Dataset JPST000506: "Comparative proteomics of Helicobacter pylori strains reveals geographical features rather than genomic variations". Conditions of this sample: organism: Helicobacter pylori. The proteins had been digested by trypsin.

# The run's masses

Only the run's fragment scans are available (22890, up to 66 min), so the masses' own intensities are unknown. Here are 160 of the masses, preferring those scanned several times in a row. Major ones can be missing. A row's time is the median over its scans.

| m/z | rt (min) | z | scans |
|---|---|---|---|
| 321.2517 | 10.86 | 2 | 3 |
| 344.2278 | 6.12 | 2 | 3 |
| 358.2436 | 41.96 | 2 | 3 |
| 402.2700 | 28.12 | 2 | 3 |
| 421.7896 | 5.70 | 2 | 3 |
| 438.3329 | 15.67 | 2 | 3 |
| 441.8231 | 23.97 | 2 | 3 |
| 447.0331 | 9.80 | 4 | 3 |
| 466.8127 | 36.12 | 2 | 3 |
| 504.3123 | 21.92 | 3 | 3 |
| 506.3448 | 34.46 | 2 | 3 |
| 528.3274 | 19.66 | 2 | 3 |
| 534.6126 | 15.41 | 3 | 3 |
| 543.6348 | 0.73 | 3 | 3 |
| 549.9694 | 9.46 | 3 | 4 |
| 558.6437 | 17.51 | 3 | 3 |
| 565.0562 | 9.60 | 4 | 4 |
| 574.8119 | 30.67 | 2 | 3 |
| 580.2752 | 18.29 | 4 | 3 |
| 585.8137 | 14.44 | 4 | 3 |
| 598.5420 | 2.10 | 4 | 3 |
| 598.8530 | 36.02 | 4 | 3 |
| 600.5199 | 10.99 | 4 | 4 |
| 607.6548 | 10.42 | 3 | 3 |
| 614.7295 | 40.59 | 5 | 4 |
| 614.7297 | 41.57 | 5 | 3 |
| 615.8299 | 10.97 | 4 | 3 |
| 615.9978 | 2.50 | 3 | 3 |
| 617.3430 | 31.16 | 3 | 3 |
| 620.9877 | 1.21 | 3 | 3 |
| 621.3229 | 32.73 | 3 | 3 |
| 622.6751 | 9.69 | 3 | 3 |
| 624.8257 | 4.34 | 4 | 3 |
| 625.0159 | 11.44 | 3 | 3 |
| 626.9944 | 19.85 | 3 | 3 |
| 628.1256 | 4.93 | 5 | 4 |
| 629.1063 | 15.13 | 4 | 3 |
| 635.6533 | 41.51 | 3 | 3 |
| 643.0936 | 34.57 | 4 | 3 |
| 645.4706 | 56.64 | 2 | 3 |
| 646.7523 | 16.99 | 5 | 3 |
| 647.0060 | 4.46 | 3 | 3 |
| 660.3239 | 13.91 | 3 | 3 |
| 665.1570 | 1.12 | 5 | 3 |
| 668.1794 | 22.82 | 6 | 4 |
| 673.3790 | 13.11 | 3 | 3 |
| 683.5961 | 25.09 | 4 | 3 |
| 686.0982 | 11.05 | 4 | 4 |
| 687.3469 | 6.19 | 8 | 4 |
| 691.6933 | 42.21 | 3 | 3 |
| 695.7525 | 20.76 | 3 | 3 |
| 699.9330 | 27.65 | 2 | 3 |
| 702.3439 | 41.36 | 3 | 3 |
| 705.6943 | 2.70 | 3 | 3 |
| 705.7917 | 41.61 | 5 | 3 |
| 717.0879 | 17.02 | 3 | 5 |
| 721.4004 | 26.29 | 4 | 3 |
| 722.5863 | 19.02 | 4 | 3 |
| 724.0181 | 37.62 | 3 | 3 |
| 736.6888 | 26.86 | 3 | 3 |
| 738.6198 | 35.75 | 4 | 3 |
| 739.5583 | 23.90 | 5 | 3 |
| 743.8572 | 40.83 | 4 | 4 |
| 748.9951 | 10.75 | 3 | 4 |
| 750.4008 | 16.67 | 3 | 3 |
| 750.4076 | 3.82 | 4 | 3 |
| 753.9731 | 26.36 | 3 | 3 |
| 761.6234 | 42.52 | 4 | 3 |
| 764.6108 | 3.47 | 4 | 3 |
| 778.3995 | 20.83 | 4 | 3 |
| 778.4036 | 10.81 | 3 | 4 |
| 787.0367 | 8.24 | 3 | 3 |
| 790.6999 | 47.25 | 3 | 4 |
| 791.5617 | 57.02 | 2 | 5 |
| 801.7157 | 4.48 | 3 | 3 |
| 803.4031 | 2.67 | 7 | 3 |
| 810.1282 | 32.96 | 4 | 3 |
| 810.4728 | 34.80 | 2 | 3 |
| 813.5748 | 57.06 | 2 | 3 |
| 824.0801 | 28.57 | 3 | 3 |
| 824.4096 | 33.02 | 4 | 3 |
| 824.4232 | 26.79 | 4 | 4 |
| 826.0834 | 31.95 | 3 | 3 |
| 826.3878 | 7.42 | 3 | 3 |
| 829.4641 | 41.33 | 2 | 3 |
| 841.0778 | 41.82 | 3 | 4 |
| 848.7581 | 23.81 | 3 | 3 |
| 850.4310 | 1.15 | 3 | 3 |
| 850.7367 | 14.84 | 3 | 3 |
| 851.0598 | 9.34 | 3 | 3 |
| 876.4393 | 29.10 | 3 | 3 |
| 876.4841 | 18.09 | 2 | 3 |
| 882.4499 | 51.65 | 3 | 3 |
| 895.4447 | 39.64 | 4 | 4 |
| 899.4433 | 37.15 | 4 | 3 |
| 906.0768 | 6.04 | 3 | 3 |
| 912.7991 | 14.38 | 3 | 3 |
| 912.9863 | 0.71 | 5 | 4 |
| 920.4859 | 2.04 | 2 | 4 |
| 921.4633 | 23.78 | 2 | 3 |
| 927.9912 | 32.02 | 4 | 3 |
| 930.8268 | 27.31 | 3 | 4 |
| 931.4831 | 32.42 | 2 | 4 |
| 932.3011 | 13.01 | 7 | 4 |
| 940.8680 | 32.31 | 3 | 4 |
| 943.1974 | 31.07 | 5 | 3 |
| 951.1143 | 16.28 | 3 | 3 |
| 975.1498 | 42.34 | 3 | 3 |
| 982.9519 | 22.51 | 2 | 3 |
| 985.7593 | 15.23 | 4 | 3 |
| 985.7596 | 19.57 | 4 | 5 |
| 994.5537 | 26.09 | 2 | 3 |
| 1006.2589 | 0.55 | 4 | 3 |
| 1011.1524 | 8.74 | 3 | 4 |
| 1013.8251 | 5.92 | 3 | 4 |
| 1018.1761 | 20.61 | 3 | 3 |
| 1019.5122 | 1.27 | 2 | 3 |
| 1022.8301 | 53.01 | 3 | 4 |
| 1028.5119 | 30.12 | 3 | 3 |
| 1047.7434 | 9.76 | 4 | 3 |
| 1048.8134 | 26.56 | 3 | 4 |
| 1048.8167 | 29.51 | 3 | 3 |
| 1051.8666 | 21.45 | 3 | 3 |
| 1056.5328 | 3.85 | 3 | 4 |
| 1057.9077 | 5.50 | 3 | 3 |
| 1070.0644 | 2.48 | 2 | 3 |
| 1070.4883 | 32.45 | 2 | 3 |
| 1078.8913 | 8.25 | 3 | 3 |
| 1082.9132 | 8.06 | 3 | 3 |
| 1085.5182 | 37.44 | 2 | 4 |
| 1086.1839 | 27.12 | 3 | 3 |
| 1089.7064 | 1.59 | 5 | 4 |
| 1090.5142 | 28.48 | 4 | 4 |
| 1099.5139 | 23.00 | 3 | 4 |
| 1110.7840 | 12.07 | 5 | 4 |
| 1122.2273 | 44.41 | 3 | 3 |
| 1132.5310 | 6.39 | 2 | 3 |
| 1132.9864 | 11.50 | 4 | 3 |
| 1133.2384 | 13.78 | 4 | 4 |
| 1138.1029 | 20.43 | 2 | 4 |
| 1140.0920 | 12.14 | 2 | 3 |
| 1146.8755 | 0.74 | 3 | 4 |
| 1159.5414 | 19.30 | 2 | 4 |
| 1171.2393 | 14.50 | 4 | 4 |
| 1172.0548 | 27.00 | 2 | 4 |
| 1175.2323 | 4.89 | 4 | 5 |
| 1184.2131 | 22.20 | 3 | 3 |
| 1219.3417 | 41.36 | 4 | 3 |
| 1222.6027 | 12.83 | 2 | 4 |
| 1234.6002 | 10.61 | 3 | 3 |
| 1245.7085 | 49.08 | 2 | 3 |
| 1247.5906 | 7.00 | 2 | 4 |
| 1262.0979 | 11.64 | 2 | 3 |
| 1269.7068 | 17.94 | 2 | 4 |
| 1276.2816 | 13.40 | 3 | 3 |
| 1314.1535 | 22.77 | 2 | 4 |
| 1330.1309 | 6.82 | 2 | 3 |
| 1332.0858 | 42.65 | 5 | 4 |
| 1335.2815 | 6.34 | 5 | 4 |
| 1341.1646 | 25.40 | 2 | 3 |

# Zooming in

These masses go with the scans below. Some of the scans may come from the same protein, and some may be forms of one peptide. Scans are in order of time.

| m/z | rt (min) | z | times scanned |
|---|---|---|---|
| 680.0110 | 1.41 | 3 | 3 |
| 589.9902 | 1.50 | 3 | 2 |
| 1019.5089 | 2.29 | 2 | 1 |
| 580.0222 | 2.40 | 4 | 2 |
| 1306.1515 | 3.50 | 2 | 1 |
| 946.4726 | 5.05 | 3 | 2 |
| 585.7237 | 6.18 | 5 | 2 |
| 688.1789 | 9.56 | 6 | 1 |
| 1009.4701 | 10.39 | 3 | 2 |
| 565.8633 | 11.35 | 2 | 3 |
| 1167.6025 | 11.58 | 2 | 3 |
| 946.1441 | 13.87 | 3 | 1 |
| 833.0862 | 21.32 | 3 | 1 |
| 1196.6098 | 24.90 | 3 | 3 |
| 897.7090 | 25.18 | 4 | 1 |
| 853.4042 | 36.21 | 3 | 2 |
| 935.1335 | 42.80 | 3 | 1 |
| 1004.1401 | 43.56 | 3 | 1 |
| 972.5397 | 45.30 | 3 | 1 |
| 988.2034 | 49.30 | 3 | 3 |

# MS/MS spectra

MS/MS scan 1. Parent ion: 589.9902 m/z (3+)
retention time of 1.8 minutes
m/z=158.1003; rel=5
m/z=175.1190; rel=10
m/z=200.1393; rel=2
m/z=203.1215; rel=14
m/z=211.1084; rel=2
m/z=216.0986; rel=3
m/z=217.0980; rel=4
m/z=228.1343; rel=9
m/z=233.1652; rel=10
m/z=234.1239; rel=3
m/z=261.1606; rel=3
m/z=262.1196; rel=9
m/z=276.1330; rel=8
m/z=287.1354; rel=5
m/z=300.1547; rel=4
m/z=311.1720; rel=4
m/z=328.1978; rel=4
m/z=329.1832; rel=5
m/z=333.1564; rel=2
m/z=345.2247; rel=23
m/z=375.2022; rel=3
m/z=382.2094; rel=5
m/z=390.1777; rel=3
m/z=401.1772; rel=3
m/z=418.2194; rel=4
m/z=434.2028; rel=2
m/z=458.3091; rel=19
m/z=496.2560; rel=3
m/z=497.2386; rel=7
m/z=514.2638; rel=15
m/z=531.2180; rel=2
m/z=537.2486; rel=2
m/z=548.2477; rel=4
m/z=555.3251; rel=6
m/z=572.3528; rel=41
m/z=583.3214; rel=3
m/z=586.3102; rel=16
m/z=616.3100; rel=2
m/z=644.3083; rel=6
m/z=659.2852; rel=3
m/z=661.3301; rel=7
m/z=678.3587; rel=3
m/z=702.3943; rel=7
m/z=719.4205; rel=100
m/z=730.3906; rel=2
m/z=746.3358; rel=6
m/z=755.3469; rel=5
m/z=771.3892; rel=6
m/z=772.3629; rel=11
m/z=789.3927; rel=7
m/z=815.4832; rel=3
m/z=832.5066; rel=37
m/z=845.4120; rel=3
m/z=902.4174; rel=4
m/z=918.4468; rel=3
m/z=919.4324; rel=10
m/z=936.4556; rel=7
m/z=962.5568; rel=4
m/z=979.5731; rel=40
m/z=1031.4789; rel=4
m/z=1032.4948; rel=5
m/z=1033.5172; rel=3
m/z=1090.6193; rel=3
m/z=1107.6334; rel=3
Peaks accounted for: y6+ 719.4205, y5+ 572.3528, y8+ 979.5731, y7+ 832.5066, y3+ 345.2247, y4+ 458.3091, b5+ 514.2638, b7-NH3+ 772.3629, b8-NH3+ 919.4324, y1+ 175.1190, FL-CO internal 233.1652, NF internal 262.1196, b2+ 228.1343, FQ internal 276.1330, y6-NH3+ 702.3943, b6+ 661.3301, b5-NH3+ 497.2386, b7+ 789.3927, b8+ 936.4556, y5-NH3+ 555.3251, b6-NH3+ 644.3083, NTA internal 287.1354, b3+ 329.1832, b4-H2O+ 382.2094, y3-NH3+ 328.1978, b3-H2O+ 311.1720, NT internal 216.0986, NTAN internal 401.1772, b5-H2O+ 496.2560, LFN internal 375.2022, b8-H2O+ 918.4468, y9+ 1107.6334, y7-NH3+ 815.4832, NFQ internal 390.1777, NF-CO internal 234.1239, FL internal 261.1606, b2-NH3+ 211.1084, ANF internal 333.1564, a2+ 200.1393, TANF internal 434.2028, NFQF internal 537.2486
Matches:
1. INTANFQFLFNLGLR (0.99)

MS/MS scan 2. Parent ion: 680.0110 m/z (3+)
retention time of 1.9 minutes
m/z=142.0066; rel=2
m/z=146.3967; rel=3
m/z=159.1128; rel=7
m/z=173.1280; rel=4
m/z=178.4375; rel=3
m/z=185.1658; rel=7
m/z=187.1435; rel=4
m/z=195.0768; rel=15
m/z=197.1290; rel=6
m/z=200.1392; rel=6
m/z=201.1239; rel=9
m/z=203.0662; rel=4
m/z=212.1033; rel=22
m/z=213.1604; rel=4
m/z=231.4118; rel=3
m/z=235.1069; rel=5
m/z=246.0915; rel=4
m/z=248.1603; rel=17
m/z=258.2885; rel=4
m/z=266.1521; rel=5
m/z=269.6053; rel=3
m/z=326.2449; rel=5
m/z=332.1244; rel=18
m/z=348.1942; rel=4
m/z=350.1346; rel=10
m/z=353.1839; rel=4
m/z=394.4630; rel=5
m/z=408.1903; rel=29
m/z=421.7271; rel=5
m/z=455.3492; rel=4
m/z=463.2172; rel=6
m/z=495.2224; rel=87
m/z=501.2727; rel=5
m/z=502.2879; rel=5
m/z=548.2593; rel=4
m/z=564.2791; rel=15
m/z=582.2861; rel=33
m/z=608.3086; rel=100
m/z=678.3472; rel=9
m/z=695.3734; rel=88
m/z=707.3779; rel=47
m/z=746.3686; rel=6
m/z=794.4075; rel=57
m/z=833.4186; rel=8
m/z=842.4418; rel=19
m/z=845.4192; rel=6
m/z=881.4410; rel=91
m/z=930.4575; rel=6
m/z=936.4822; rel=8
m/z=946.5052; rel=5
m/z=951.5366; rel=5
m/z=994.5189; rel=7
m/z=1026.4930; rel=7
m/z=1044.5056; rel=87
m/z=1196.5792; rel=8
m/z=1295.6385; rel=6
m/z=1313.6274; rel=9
Peaks accounted for: y5+ 608.3086, y8+ 881.4410, b7+ 695.3734, b10+ 1044.5056, y4+ 495.2224, y7+ 794.4075, y6+ 707.3779, b6+ 582.2861, y3+ 408.1903, b2+ 212.1033, b8+ 842.4418, FSD-H2O internal 332.1244, y2+ 248.1603, b2-NH3+ 195.0768, b6-H2O+ 564.2791, FSD internal 350.1346, b13-H2O+ 1313.6274, LS internal 201.1239, b7-NH3+ 678.3472, y11+ 1196.5792, VI-CO internal 185.1658, y9+ 994.5189, b10-H2O+ 1026.4930, IFSD internal 463.2172, FS internal 235.1069, VI internal 213.1604, LS-CO internal 173.1280, IFS internal 348.1942, SD internal 203.0662
Matches:
1. NPSPSVIFSDLSSVLSC[Carbamidomethyl]TK (0.98)

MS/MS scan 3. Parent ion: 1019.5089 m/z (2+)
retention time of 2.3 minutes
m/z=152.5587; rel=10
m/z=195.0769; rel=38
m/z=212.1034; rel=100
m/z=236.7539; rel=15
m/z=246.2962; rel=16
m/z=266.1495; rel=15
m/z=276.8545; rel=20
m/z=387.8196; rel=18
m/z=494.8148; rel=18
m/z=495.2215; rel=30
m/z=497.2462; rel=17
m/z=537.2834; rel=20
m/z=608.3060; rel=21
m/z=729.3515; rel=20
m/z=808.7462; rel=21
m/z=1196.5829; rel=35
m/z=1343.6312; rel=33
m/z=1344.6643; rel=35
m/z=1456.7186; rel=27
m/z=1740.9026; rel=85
The same neutral mass as scan 2, at another charge and at about the same time. Shared peaks include that scan's b2+, y4+, y5+ and y11+.
Peaks accounted for: b2+ 212.1034, b2-NH3+ 195.0769, y11+ 1196.5829, y12+ 1343.6312, y4+ 495.2215, y13+ 1456.7186, y5+ 608.3060
Matches:
1. NPSPSVIFSDLSSVLSC[Carbamidomethyl]TK (0.90)

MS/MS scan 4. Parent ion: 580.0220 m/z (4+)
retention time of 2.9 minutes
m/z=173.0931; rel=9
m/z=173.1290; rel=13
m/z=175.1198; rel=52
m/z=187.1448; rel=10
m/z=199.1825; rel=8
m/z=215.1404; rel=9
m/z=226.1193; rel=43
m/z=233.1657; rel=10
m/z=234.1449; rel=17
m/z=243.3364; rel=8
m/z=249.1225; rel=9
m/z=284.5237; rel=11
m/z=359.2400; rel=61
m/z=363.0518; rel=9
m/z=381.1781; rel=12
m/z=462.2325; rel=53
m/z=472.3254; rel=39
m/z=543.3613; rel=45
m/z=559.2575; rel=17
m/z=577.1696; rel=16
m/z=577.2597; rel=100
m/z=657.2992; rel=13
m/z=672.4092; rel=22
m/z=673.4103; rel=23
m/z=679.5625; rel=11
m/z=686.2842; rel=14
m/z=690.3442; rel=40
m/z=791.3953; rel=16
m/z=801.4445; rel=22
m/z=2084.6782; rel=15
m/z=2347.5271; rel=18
Peaks accounted for: y5+ 577.2597, y4+ 462.2325, y1+ 175.1198, b2+ 226.1193, y6+ 690.3442, y14+++ 559.2575, y7+ 791.3953, TI-CO internal 187.1448, TA internal 173.0931, FT internal 249.1225, TI internal 215.1404
Matches:
1. PQIQSSHSNHFDFTIDTADR as its M+1 isotope (0.90)

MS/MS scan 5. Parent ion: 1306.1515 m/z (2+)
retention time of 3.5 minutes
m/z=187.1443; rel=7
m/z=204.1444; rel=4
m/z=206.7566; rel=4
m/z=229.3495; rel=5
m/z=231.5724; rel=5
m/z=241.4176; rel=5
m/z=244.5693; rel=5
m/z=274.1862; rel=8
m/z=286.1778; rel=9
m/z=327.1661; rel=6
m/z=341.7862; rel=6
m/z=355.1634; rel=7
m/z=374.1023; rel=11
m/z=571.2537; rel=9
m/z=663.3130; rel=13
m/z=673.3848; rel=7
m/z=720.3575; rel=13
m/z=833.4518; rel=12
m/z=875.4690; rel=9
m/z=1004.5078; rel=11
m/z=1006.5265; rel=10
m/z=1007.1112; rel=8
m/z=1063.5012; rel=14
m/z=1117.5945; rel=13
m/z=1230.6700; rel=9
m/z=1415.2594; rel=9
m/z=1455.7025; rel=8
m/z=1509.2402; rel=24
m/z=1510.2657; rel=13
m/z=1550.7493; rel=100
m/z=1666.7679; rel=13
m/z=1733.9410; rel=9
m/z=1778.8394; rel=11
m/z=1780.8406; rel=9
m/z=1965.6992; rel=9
Peaks accounted for: y14+ 1550.7493, b7+ 720.3575, b8+ 833.4518, y16+ 1778.8394, y6+ 673.3848, b4-H2O+ 327.1661
Matches:
1. LSSGIDFIIDPGFSSSEWVLENAK (0.60)
2. anything else (0.40)

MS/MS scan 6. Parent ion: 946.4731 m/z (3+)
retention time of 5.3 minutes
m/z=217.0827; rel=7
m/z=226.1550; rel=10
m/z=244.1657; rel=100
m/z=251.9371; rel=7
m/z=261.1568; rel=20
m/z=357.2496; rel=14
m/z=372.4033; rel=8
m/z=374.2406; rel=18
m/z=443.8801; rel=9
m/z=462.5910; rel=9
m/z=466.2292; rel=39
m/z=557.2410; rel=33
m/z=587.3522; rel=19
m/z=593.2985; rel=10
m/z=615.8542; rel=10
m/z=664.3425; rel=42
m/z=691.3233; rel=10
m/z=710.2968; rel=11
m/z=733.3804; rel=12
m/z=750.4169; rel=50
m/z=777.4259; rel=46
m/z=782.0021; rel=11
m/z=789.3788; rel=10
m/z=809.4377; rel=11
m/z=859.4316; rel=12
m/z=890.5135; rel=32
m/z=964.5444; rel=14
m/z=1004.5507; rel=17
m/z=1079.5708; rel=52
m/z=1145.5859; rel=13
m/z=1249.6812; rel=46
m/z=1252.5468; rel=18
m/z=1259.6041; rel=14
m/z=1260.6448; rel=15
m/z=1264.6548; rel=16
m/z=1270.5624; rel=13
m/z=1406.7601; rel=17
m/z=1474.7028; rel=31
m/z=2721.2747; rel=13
Peaks accounted for: y2+ 244.1657, b8+ 777.4259, b7+ 664.3425, b9+ 890.5135, y13+ 1474.7028, b11+ 1004.5507, b13+ 1264.6548, y3+ 357.2496, y11+ 1259.6041, b6+ 593.2985, y2-H2O+ 226.1550
Matches:
1. GGHIDLAILGGMEVSQNGDLAN[Deamidated]WMIPK (0.60)
2. GGHIDLAILGGMEVSQN[Deamidated]GDLANWMIPK (0.20)
3. anything else (0.20)
The doubt is over which residue is modified.

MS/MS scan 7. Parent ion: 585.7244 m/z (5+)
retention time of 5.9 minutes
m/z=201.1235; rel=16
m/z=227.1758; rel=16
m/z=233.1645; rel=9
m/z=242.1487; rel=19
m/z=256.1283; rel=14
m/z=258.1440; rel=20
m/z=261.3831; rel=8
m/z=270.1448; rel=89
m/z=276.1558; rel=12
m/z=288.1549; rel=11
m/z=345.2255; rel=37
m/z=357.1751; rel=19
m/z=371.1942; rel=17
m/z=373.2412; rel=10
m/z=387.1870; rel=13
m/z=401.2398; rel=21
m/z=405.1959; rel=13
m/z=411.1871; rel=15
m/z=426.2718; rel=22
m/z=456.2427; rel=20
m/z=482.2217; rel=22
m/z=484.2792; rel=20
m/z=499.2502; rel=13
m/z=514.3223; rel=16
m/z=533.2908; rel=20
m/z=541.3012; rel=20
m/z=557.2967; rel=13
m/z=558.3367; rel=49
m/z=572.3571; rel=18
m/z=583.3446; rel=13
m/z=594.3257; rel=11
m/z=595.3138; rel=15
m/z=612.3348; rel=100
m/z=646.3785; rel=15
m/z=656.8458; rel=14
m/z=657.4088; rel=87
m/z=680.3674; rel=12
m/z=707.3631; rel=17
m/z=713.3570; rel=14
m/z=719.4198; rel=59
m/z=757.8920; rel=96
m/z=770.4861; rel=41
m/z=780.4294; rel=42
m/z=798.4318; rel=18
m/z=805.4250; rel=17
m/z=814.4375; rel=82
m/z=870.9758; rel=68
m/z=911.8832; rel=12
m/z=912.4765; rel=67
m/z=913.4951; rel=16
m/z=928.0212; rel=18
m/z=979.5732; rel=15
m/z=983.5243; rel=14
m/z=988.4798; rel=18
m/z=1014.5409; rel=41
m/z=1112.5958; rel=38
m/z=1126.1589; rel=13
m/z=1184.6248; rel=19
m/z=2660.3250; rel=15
Peaks accounted for: -
Matches: no peptide assigned

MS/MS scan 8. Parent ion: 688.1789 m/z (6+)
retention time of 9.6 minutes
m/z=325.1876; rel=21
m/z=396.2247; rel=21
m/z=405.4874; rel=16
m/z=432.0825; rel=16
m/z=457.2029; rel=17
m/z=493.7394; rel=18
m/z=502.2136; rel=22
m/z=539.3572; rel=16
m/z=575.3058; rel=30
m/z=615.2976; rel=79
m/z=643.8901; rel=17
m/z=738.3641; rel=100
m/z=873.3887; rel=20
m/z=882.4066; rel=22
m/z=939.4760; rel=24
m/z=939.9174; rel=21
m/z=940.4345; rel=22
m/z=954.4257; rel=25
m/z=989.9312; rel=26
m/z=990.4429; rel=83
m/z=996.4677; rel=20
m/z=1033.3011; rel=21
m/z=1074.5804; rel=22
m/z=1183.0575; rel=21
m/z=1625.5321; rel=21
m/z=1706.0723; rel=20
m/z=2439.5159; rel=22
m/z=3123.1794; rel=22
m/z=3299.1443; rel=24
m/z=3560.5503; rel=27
Peaks accounted for: -
Matches: unassigned

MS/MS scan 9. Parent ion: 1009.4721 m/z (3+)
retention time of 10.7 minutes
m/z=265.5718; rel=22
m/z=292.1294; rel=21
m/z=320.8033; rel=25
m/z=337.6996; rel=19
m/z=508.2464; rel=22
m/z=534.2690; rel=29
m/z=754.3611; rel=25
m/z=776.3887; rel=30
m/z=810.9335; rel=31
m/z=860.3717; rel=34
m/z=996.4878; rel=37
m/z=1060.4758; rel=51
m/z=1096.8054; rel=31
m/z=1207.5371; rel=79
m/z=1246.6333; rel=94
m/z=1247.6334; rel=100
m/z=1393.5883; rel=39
Peaks accounted for: b11+ isotope 1247.6334, b11+ 1246.6333, y9+ 1207.5371, y8+ 1060.4758, y11+ 1393.5883, y6+ 860.3717, y4-CH4SO+ 534.2690, SGF internal 292.1294
Matches:
1. SLYHNQVLSGFAGSTADAFSLFDM[Oxidation]FER (0.60)
2. anything else (0.40)

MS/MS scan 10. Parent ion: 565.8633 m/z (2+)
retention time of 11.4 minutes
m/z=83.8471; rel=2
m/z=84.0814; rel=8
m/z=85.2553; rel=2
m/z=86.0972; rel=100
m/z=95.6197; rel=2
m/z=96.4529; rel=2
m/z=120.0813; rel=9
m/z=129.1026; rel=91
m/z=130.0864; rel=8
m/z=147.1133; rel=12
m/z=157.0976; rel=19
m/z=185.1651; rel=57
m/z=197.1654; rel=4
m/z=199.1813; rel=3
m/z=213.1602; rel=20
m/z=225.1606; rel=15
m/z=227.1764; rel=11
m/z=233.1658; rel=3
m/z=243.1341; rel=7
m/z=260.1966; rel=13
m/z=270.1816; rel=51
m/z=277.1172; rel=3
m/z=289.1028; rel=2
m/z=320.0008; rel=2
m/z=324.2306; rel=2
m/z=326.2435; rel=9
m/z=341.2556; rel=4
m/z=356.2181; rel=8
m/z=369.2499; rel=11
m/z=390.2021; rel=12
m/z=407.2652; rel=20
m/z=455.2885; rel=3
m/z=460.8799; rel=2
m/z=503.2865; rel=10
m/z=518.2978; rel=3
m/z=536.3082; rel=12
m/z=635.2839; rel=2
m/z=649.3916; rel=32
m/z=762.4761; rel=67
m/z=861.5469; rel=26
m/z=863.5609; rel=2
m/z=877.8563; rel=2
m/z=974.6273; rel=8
Peaks accounted for: immonium L/I 86.0972, a2+ 129.1026, y6+ 762.4761, VL-CO internal 185.1651, b3+ 270.1816, y5+ 649.3916, y7+ 861.5469, VL internal 213.1602, y3+ 407.2652, b2+ 157.0976, y2+ 260.1966, LEF internal 390.2021, y1+ 147.1133, y4+ 536.3082, b4+ 369.2499, IL internal 227.1764, ILEF internal 503.2865, immonium F 120.0813, LVI internal 326.2435, y1-NH3+ 130.0864, immonium K-NH3 84.0814, ILE internal 356.2181, y8+ 974.6273, LE internal 243.1341, a4+ 341.2556, IL-CO internal 199.1813, y4-H2O+ 518.2978, VILE internal 455.2885, EF internal 277.1172
Matches:
1. GVLVILEFLK (0.99)

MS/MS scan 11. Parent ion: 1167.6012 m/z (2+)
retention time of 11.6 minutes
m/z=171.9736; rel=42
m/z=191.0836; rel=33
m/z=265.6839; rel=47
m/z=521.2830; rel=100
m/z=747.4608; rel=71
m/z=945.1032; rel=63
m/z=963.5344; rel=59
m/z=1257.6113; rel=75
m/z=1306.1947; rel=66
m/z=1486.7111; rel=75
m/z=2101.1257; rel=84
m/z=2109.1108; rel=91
Peaks accounted for: b5+ 521.2830, y11+ 1257.6113, b7+ 747.4608, b9+ 963.5344
Matches:
1. GVVHQLITDLAVFEFSNNAMK as its M+1 isotope (0.45)
2. GVVHQLITDLAVFEFSDNAMK (0.10)
3. anything else (0.45)
More than one sequence is compatible with the scan.

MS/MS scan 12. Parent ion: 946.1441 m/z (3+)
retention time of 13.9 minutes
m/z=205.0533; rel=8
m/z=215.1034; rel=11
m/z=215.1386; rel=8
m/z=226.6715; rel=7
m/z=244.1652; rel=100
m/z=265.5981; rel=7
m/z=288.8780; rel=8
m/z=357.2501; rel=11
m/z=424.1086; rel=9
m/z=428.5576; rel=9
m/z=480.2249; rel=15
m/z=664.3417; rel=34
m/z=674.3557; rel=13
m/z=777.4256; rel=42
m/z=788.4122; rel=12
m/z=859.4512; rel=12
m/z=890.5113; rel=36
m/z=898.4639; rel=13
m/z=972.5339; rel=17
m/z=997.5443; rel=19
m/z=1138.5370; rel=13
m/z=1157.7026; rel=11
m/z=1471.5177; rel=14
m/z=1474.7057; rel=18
Peaks accounted for: y2+ 244.1652, b8+ 777.4256, b9+ 890.5113, b7+ 664.3417, y8+ 972.5339, b5+ 480.2249, y7+ 859.4512, y6+ 788.4122, y3+ 357.2501
Matches:
1. GGHIDLAILGGMEVSQNGDLANWMIPK (0.90)

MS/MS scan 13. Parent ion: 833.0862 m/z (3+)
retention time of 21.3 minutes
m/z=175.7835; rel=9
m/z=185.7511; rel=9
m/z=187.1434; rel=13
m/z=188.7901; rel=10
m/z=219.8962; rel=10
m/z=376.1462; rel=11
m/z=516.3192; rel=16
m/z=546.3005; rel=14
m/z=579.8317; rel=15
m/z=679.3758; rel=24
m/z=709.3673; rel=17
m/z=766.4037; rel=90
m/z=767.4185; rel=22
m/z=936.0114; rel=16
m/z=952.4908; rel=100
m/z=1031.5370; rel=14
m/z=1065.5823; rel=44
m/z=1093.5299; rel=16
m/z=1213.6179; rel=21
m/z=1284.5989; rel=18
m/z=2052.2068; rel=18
Peaks accounted for: -
Matches: unidentified

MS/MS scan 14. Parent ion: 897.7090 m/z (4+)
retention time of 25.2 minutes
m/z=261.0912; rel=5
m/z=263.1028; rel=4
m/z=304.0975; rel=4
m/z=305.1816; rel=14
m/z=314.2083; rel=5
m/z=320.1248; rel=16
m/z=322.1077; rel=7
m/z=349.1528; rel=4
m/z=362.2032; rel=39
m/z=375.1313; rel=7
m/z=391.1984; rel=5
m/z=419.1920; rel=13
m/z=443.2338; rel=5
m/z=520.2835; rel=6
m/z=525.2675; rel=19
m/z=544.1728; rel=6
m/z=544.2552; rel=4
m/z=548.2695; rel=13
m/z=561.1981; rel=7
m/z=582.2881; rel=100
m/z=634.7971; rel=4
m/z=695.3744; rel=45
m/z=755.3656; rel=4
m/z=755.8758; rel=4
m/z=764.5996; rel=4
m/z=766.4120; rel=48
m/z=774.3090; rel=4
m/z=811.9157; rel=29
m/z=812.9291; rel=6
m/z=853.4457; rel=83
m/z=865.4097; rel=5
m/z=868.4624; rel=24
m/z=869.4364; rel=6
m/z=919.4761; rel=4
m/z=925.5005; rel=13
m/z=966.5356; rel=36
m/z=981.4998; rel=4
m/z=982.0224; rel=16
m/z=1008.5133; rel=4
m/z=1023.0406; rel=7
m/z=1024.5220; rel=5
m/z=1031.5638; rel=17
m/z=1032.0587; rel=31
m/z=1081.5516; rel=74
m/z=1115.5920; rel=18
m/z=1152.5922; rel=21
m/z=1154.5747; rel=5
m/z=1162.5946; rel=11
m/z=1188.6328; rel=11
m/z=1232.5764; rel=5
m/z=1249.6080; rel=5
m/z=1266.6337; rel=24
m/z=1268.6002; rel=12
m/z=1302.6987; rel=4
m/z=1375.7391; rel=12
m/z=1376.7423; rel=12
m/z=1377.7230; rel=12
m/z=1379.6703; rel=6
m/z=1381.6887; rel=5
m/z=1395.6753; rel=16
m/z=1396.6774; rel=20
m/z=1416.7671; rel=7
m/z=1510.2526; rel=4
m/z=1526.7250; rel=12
Peaks accounted for: y6+ 582.2881, y9+ 853.4457, y11+ 1081.5516, y8+ 766.4120, y7+ 695.3744, y4+ 362.2032, y10+ 966.5356, b20++ isotope 1032.0587, b16++ 811.9157, b17++ 868.4624, y13+ 1266.6337, y12+ 1152.5922, y14+ isotope 1396.6774, y5+ 525.2675, b20++ 1031.5638, y14+ 1395.6753, b19++ 982.0224, y3+ 305.1816, b5+ 548.2695, b13+ 1268.6002, y15+ 1526.7250, MEN internal 375.1313, SM[Oxidation]S internal 322.1077, b20-NH3++ 1023.0406, y34++++ 869.4364, a5+ 520.2835, b14+ 1381.6887, y13-NH3+ 1249.6080, LGYG internal 391.1984, b4-H2O+ 443.2338, ME internal 261.0912, b3+ 314.2083, b13++ 634.7971, SM[Oxidation]S-H2O internal 304.0975, GYGA internal 349.1528
Matches:
1. IISM[Oxidation]SPPSSGGTHLIQILNVMENADLSALGYGASK (0.99)

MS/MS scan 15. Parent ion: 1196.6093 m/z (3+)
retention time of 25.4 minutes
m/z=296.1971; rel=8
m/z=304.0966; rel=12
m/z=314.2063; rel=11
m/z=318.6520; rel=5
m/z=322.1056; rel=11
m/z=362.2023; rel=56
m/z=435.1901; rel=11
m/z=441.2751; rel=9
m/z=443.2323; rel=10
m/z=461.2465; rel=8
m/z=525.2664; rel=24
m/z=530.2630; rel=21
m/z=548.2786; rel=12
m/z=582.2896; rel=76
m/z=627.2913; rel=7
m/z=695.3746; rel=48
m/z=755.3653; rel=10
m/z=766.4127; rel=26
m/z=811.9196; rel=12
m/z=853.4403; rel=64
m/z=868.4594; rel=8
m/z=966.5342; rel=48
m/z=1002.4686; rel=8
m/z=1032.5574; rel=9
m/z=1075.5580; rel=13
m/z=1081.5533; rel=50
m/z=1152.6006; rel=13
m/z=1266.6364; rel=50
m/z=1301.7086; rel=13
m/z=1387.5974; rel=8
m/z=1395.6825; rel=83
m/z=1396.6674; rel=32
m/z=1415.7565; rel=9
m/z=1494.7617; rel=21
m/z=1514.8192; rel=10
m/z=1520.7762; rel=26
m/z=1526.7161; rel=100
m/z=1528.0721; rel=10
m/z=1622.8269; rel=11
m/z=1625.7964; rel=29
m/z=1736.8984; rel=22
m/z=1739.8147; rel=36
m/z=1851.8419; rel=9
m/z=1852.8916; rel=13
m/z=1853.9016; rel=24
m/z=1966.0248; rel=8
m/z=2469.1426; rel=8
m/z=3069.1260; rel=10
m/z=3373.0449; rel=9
The same neutral mass as scan 14, at another charge and at about the same time. The peaks in common include scan 14's y8+, y9+, y10+, y11+, y12+, y13+, y14+ and y15+.
Peaks accounted for: y15+ 1526.7161, y14+ 1395.6825, y6+ 582.2896, y9+ 853.4403, y4+ 362.2023, y13+ 1266.6364, y11+ 1081.5533, y7+ 695.3746, y10+ 966.5342, y17+ 1739.8147, y16+ 1625.7964, y30++ 1520.7762, y8+ 766.4127, y5+ 525.2664, y18+ isotope 1853.9016, b15+ 1494.7617, b5-H2O+ 530.2630, y12+ 1152.6006, y18+ 1852.8916, b5+ 548.2786, SM[Oxidation]S-H2O internal 304.0966, b16++ 811.9196, b3+ 314.2063, ISM[Oxidation]S internal 435.1901, b16+ 1622.8269, SM[Oxidation]S internal 322.1056, b4-H2O+ 443.2323, y19+ 1966.0248, b17++ 868.4594, b3-H2O+ 296.1971, b4+ 461.2465
Matches:
1. IISM[Oxidation]SPPSSGGTHLIQILNVMENADLSALGYGASK (0.99)

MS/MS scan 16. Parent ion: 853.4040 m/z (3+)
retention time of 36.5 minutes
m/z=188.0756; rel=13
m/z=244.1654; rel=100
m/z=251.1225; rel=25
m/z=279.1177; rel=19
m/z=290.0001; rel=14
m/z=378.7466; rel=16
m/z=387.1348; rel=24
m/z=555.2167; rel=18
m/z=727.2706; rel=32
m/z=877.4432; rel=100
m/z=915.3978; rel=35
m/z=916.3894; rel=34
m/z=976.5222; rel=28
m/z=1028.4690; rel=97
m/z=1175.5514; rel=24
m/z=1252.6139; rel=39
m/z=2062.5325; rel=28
Peaks accounted for: y2+ 244.1654, y8+ 877.4432, b9+ 1028.4690, y11+ 1252.6139, b8+ 915.3978, b6-H2O+ 727.2706, y9+ 976.5222, FM-CO internal 251.1225, b3-H2O+ 387.1348, b10+ 1175.5514, FM internal 279.1177
Matches:
1. EM[Oxidation]QPNEVAIFMFEVGDFSNIPK (0.90)

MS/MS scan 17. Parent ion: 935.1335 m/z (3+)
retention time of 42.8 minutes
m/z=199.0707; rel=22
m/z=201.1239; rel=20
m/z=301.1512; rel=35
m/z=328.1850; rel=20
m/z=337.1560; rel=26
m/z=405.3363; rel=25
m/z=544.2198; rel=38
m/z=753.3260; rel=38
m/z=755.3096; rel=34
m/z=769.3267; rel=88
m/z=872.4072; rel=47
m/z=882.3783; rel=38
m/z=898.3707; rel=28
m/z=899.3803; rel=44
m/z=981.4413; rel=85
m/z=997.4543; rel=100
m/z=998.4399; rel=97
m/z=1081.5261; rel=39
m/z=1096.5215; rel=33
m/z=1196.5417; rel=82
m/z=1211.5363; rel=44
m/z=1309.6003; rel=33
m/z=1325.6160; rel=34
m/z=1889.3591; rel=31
Peaks accounted for: -
Matches: no peptide assigned

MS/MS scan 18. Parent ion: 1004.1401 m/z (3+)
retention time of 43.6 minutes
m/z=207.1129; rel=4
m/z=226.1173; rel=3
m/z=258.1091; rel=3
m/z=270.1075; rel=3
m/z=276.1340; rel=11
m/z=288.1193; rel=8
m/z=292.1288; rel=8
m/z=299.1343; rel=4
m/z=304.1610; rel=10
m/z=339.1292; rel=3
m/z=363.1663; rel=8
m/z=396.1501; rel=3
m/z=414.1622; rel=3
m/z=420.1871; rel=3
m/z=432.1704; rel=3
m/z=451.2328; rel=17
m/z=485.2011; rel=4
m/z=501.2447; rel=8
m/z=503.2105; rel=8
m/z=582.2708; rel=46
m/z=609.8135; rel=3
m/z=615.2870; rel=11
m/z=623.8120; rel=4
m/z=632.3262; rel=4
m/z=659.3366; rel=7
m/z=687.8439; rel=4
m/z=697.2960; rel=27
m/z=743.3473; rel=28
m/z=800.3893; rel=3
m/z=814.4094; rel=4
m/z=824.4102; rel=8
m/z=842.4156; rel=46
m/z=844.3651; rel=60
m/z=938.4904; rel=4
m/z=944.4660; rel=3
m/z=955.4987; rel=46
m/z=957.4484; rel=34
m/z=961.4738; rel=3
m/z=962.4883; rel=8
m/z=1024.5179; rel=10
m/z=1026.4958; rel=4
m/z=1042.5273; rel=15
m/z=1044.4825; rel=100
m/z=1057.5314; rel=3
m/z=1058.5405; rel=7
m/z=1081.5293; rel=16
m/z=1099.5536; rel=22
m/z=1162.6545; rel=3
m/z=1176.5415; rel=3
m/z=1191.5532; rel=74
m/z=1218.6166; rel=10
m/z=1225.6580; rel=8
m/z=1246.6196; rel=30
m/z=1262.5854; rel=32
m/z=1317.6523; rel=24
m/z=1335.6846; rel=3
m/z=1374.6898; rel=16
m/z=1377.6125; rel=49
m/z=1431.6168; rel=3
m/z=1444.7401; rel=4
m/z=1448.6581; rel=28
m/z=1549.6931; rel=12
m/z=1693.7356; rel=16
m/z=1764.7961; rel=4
Peaks accounted for: y8+ 1044.4825, y9+ 1191.5532, y6+ 844.3651, y11+ 1377.6125, b7+ 842.4156, y4+ 582.2708, b8+ 955.4987, y7+ 957.4484, y10+ 1262.5854, b11+ 1246.6196, y12+ 1448.6581, b6+ 743.3473, y5+ 697.2960, b12+ 1317.6523, b10+ 1099.5536, y3+ 451.2328, y15+ 1693.7356, b10-H2O+ 1081.5293, b13+ 1374.6898, b9+ 1042.5273, y13+ 1549.6931, GFA internal 276.1340, b5+ 615.2870, b9-H2O+ 1024.5179, y2+ 304.1610, SGF internal 292.1288, b4+ 501.2447, TAD internal 288.1193, SGFA internal 363.1663, b7-H2O+ 824.4102, b12++ 659.3366, b11++ 623.8120, y16+ 1764.7961, b13++ 687.8439, y3++ 226.1173, ADA internal 258.1091, TAD-H2O internal 270.1075, y12-NH3+ 1431.6168
Matches:
1. SLYHNQVLSGFAGSTADAFSLFDMFER (0.99)

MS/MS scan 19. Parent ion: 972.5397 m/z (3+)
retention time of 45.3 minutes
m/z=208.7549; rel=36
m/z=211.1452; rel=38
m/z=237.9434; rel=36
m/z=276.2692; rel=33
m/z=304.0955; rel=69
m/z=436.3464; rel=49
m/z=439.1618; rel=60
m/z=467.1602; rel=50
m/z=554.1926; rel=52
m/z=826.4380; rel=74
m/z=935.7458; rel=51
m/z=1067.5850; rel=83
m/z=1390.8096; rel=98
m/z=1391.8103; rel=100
Peaks accounted for: y14+ isotope 1391.8103, y14+ 1390.8096, y11+ 1067.5850, y8+ 826.4380, b2+ 304.0955, a3+ 439.1618, b4+ 554.1926, b3+ 467.1602, LP internal 211.1452
Matches:
1. [Formyl]-M[Oxidation]QYSSLLSVVLFLPLIGAIYAGLFGAK (0.20)
2. [Formyl]-M[Oxidation]QYSSLLSVVLFLPLIGALYAGLFGAK (0.20)
3. anything else (0.60)
The sequence fits with Ile and with Leu.

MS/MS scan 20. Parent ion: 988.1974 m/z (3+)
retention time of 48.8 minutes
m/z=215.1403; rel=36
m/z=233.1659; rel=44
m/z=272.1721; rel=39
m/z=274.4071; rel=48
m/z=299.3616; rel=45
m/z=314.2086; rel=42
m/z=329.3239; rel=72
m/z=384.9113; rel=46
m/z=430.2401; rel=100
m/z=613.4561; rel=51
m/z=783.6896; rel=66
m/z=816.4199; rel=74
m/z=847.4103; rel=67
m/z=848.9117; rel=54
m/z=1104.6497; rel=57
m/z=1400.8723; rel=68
Peaks accounted for: y4+ 430.2401, y8+ 816.4199, TVL internal 314.2086, y2+ 272.1721
Matches:
1. IITTVLQVISNVIDYNM[Oxidation]NVSEAVSAPR (0.55)
2. anything else (0.45)

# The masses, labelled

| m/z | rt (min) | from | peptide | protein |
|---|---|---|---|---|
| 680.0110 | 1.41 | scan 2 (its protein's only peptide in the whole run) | NPSPSVIFSDLSSVLSC[Carbamidomethyl]TK | Protein hydE (A0A7K1P1W0) (rests on one peptide) |
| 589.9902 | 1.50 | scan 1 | INTANFQFLFNLGLR | babB |
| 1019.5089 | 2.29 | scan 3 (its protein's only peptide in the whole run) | NPSPSVIFSDLSSVLSC[Carbamidomethyl]TK | Protein hydE (A0A7K1P1W0) (rests on one peptide) |
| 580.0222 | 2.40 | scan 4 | PQIQSSHSNHFDFTIDTADR as its M+1 isotope | vdlD |
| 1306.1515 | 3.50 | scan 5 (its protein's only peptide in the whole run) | LSSGIDFIIDPGFSSSEWVLENAK (uncertain) | Metallo-hydrolase (A0AAD1DAY1), if the peptide is right (rests on one peptide) |
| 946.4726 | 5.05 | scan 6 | GGHIDLAILGGMEVSQNGDLAN[Deamidated]WMIPK (site uncertain) | scoB |
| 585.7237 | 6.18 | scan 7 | unassigned | - |
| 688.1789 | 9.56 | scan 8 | unassigned | - |
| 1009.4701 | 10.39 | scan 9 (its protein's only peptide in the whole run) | SLYHNQVLSGFAGSTADAFSLFDM[Oxidation]FER (uncertain) | hslV, if the peptide is right (rests on one peptide) |
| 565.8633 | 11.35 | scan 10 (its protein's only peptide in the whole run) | GVLVILEFLK | menG (rests on one peptide) |
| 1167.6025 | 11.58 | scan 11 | GVVHQLITDLAVFEFSNNAMK as its M+1 isotope (only a guess) | scoB, if the peptide is right |
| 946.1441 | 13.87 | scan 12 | GGHIDLAILGGMEVSQNGDLANWMIPK | scoB |
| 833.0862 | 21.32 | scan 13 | unassigned | - |
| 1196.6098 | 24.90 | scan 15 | IISM[Oxidation]SPPSSGGTHLIQILNVMENADLSALGYGASK | ggt |
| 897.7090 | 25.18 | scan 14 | IISM[Oxidation]SPPSSGGTHLIQILNVMENADLSALGYGASK | ggt |
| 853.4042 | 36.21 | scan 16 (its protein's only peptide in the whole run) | EM[Oxidation]QPNEVAIFMFEVGDFSNIPK | NADH-ubiquinone oxidoreductase subunit E (A0A024C3Q2) (rests on one peptide) |
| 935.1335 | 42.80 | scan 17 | unassigned | - |
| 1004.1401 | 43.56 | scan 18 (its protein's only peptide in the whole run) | SLYHNQVLSGFAGSTADAFSLFDMFER | hslV (rests on one peptide) |
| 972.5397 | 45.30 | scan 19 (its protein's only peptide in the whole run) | [Formyl]-M[Oxidation]QYSSLLSVVLFLPLIGAIYAGLFGAK (only a guess) | NADH-quinone oxidoreductase subunit L (A0A438ZEM9), if the peptide is right (rests on one peptide) |
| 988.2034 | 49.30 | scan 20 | IITTVLQVISNVIDYNM[Oxidation]NVSEAVSAPR (uncertain) | a variant or close relative of ggt, if the peptide is right |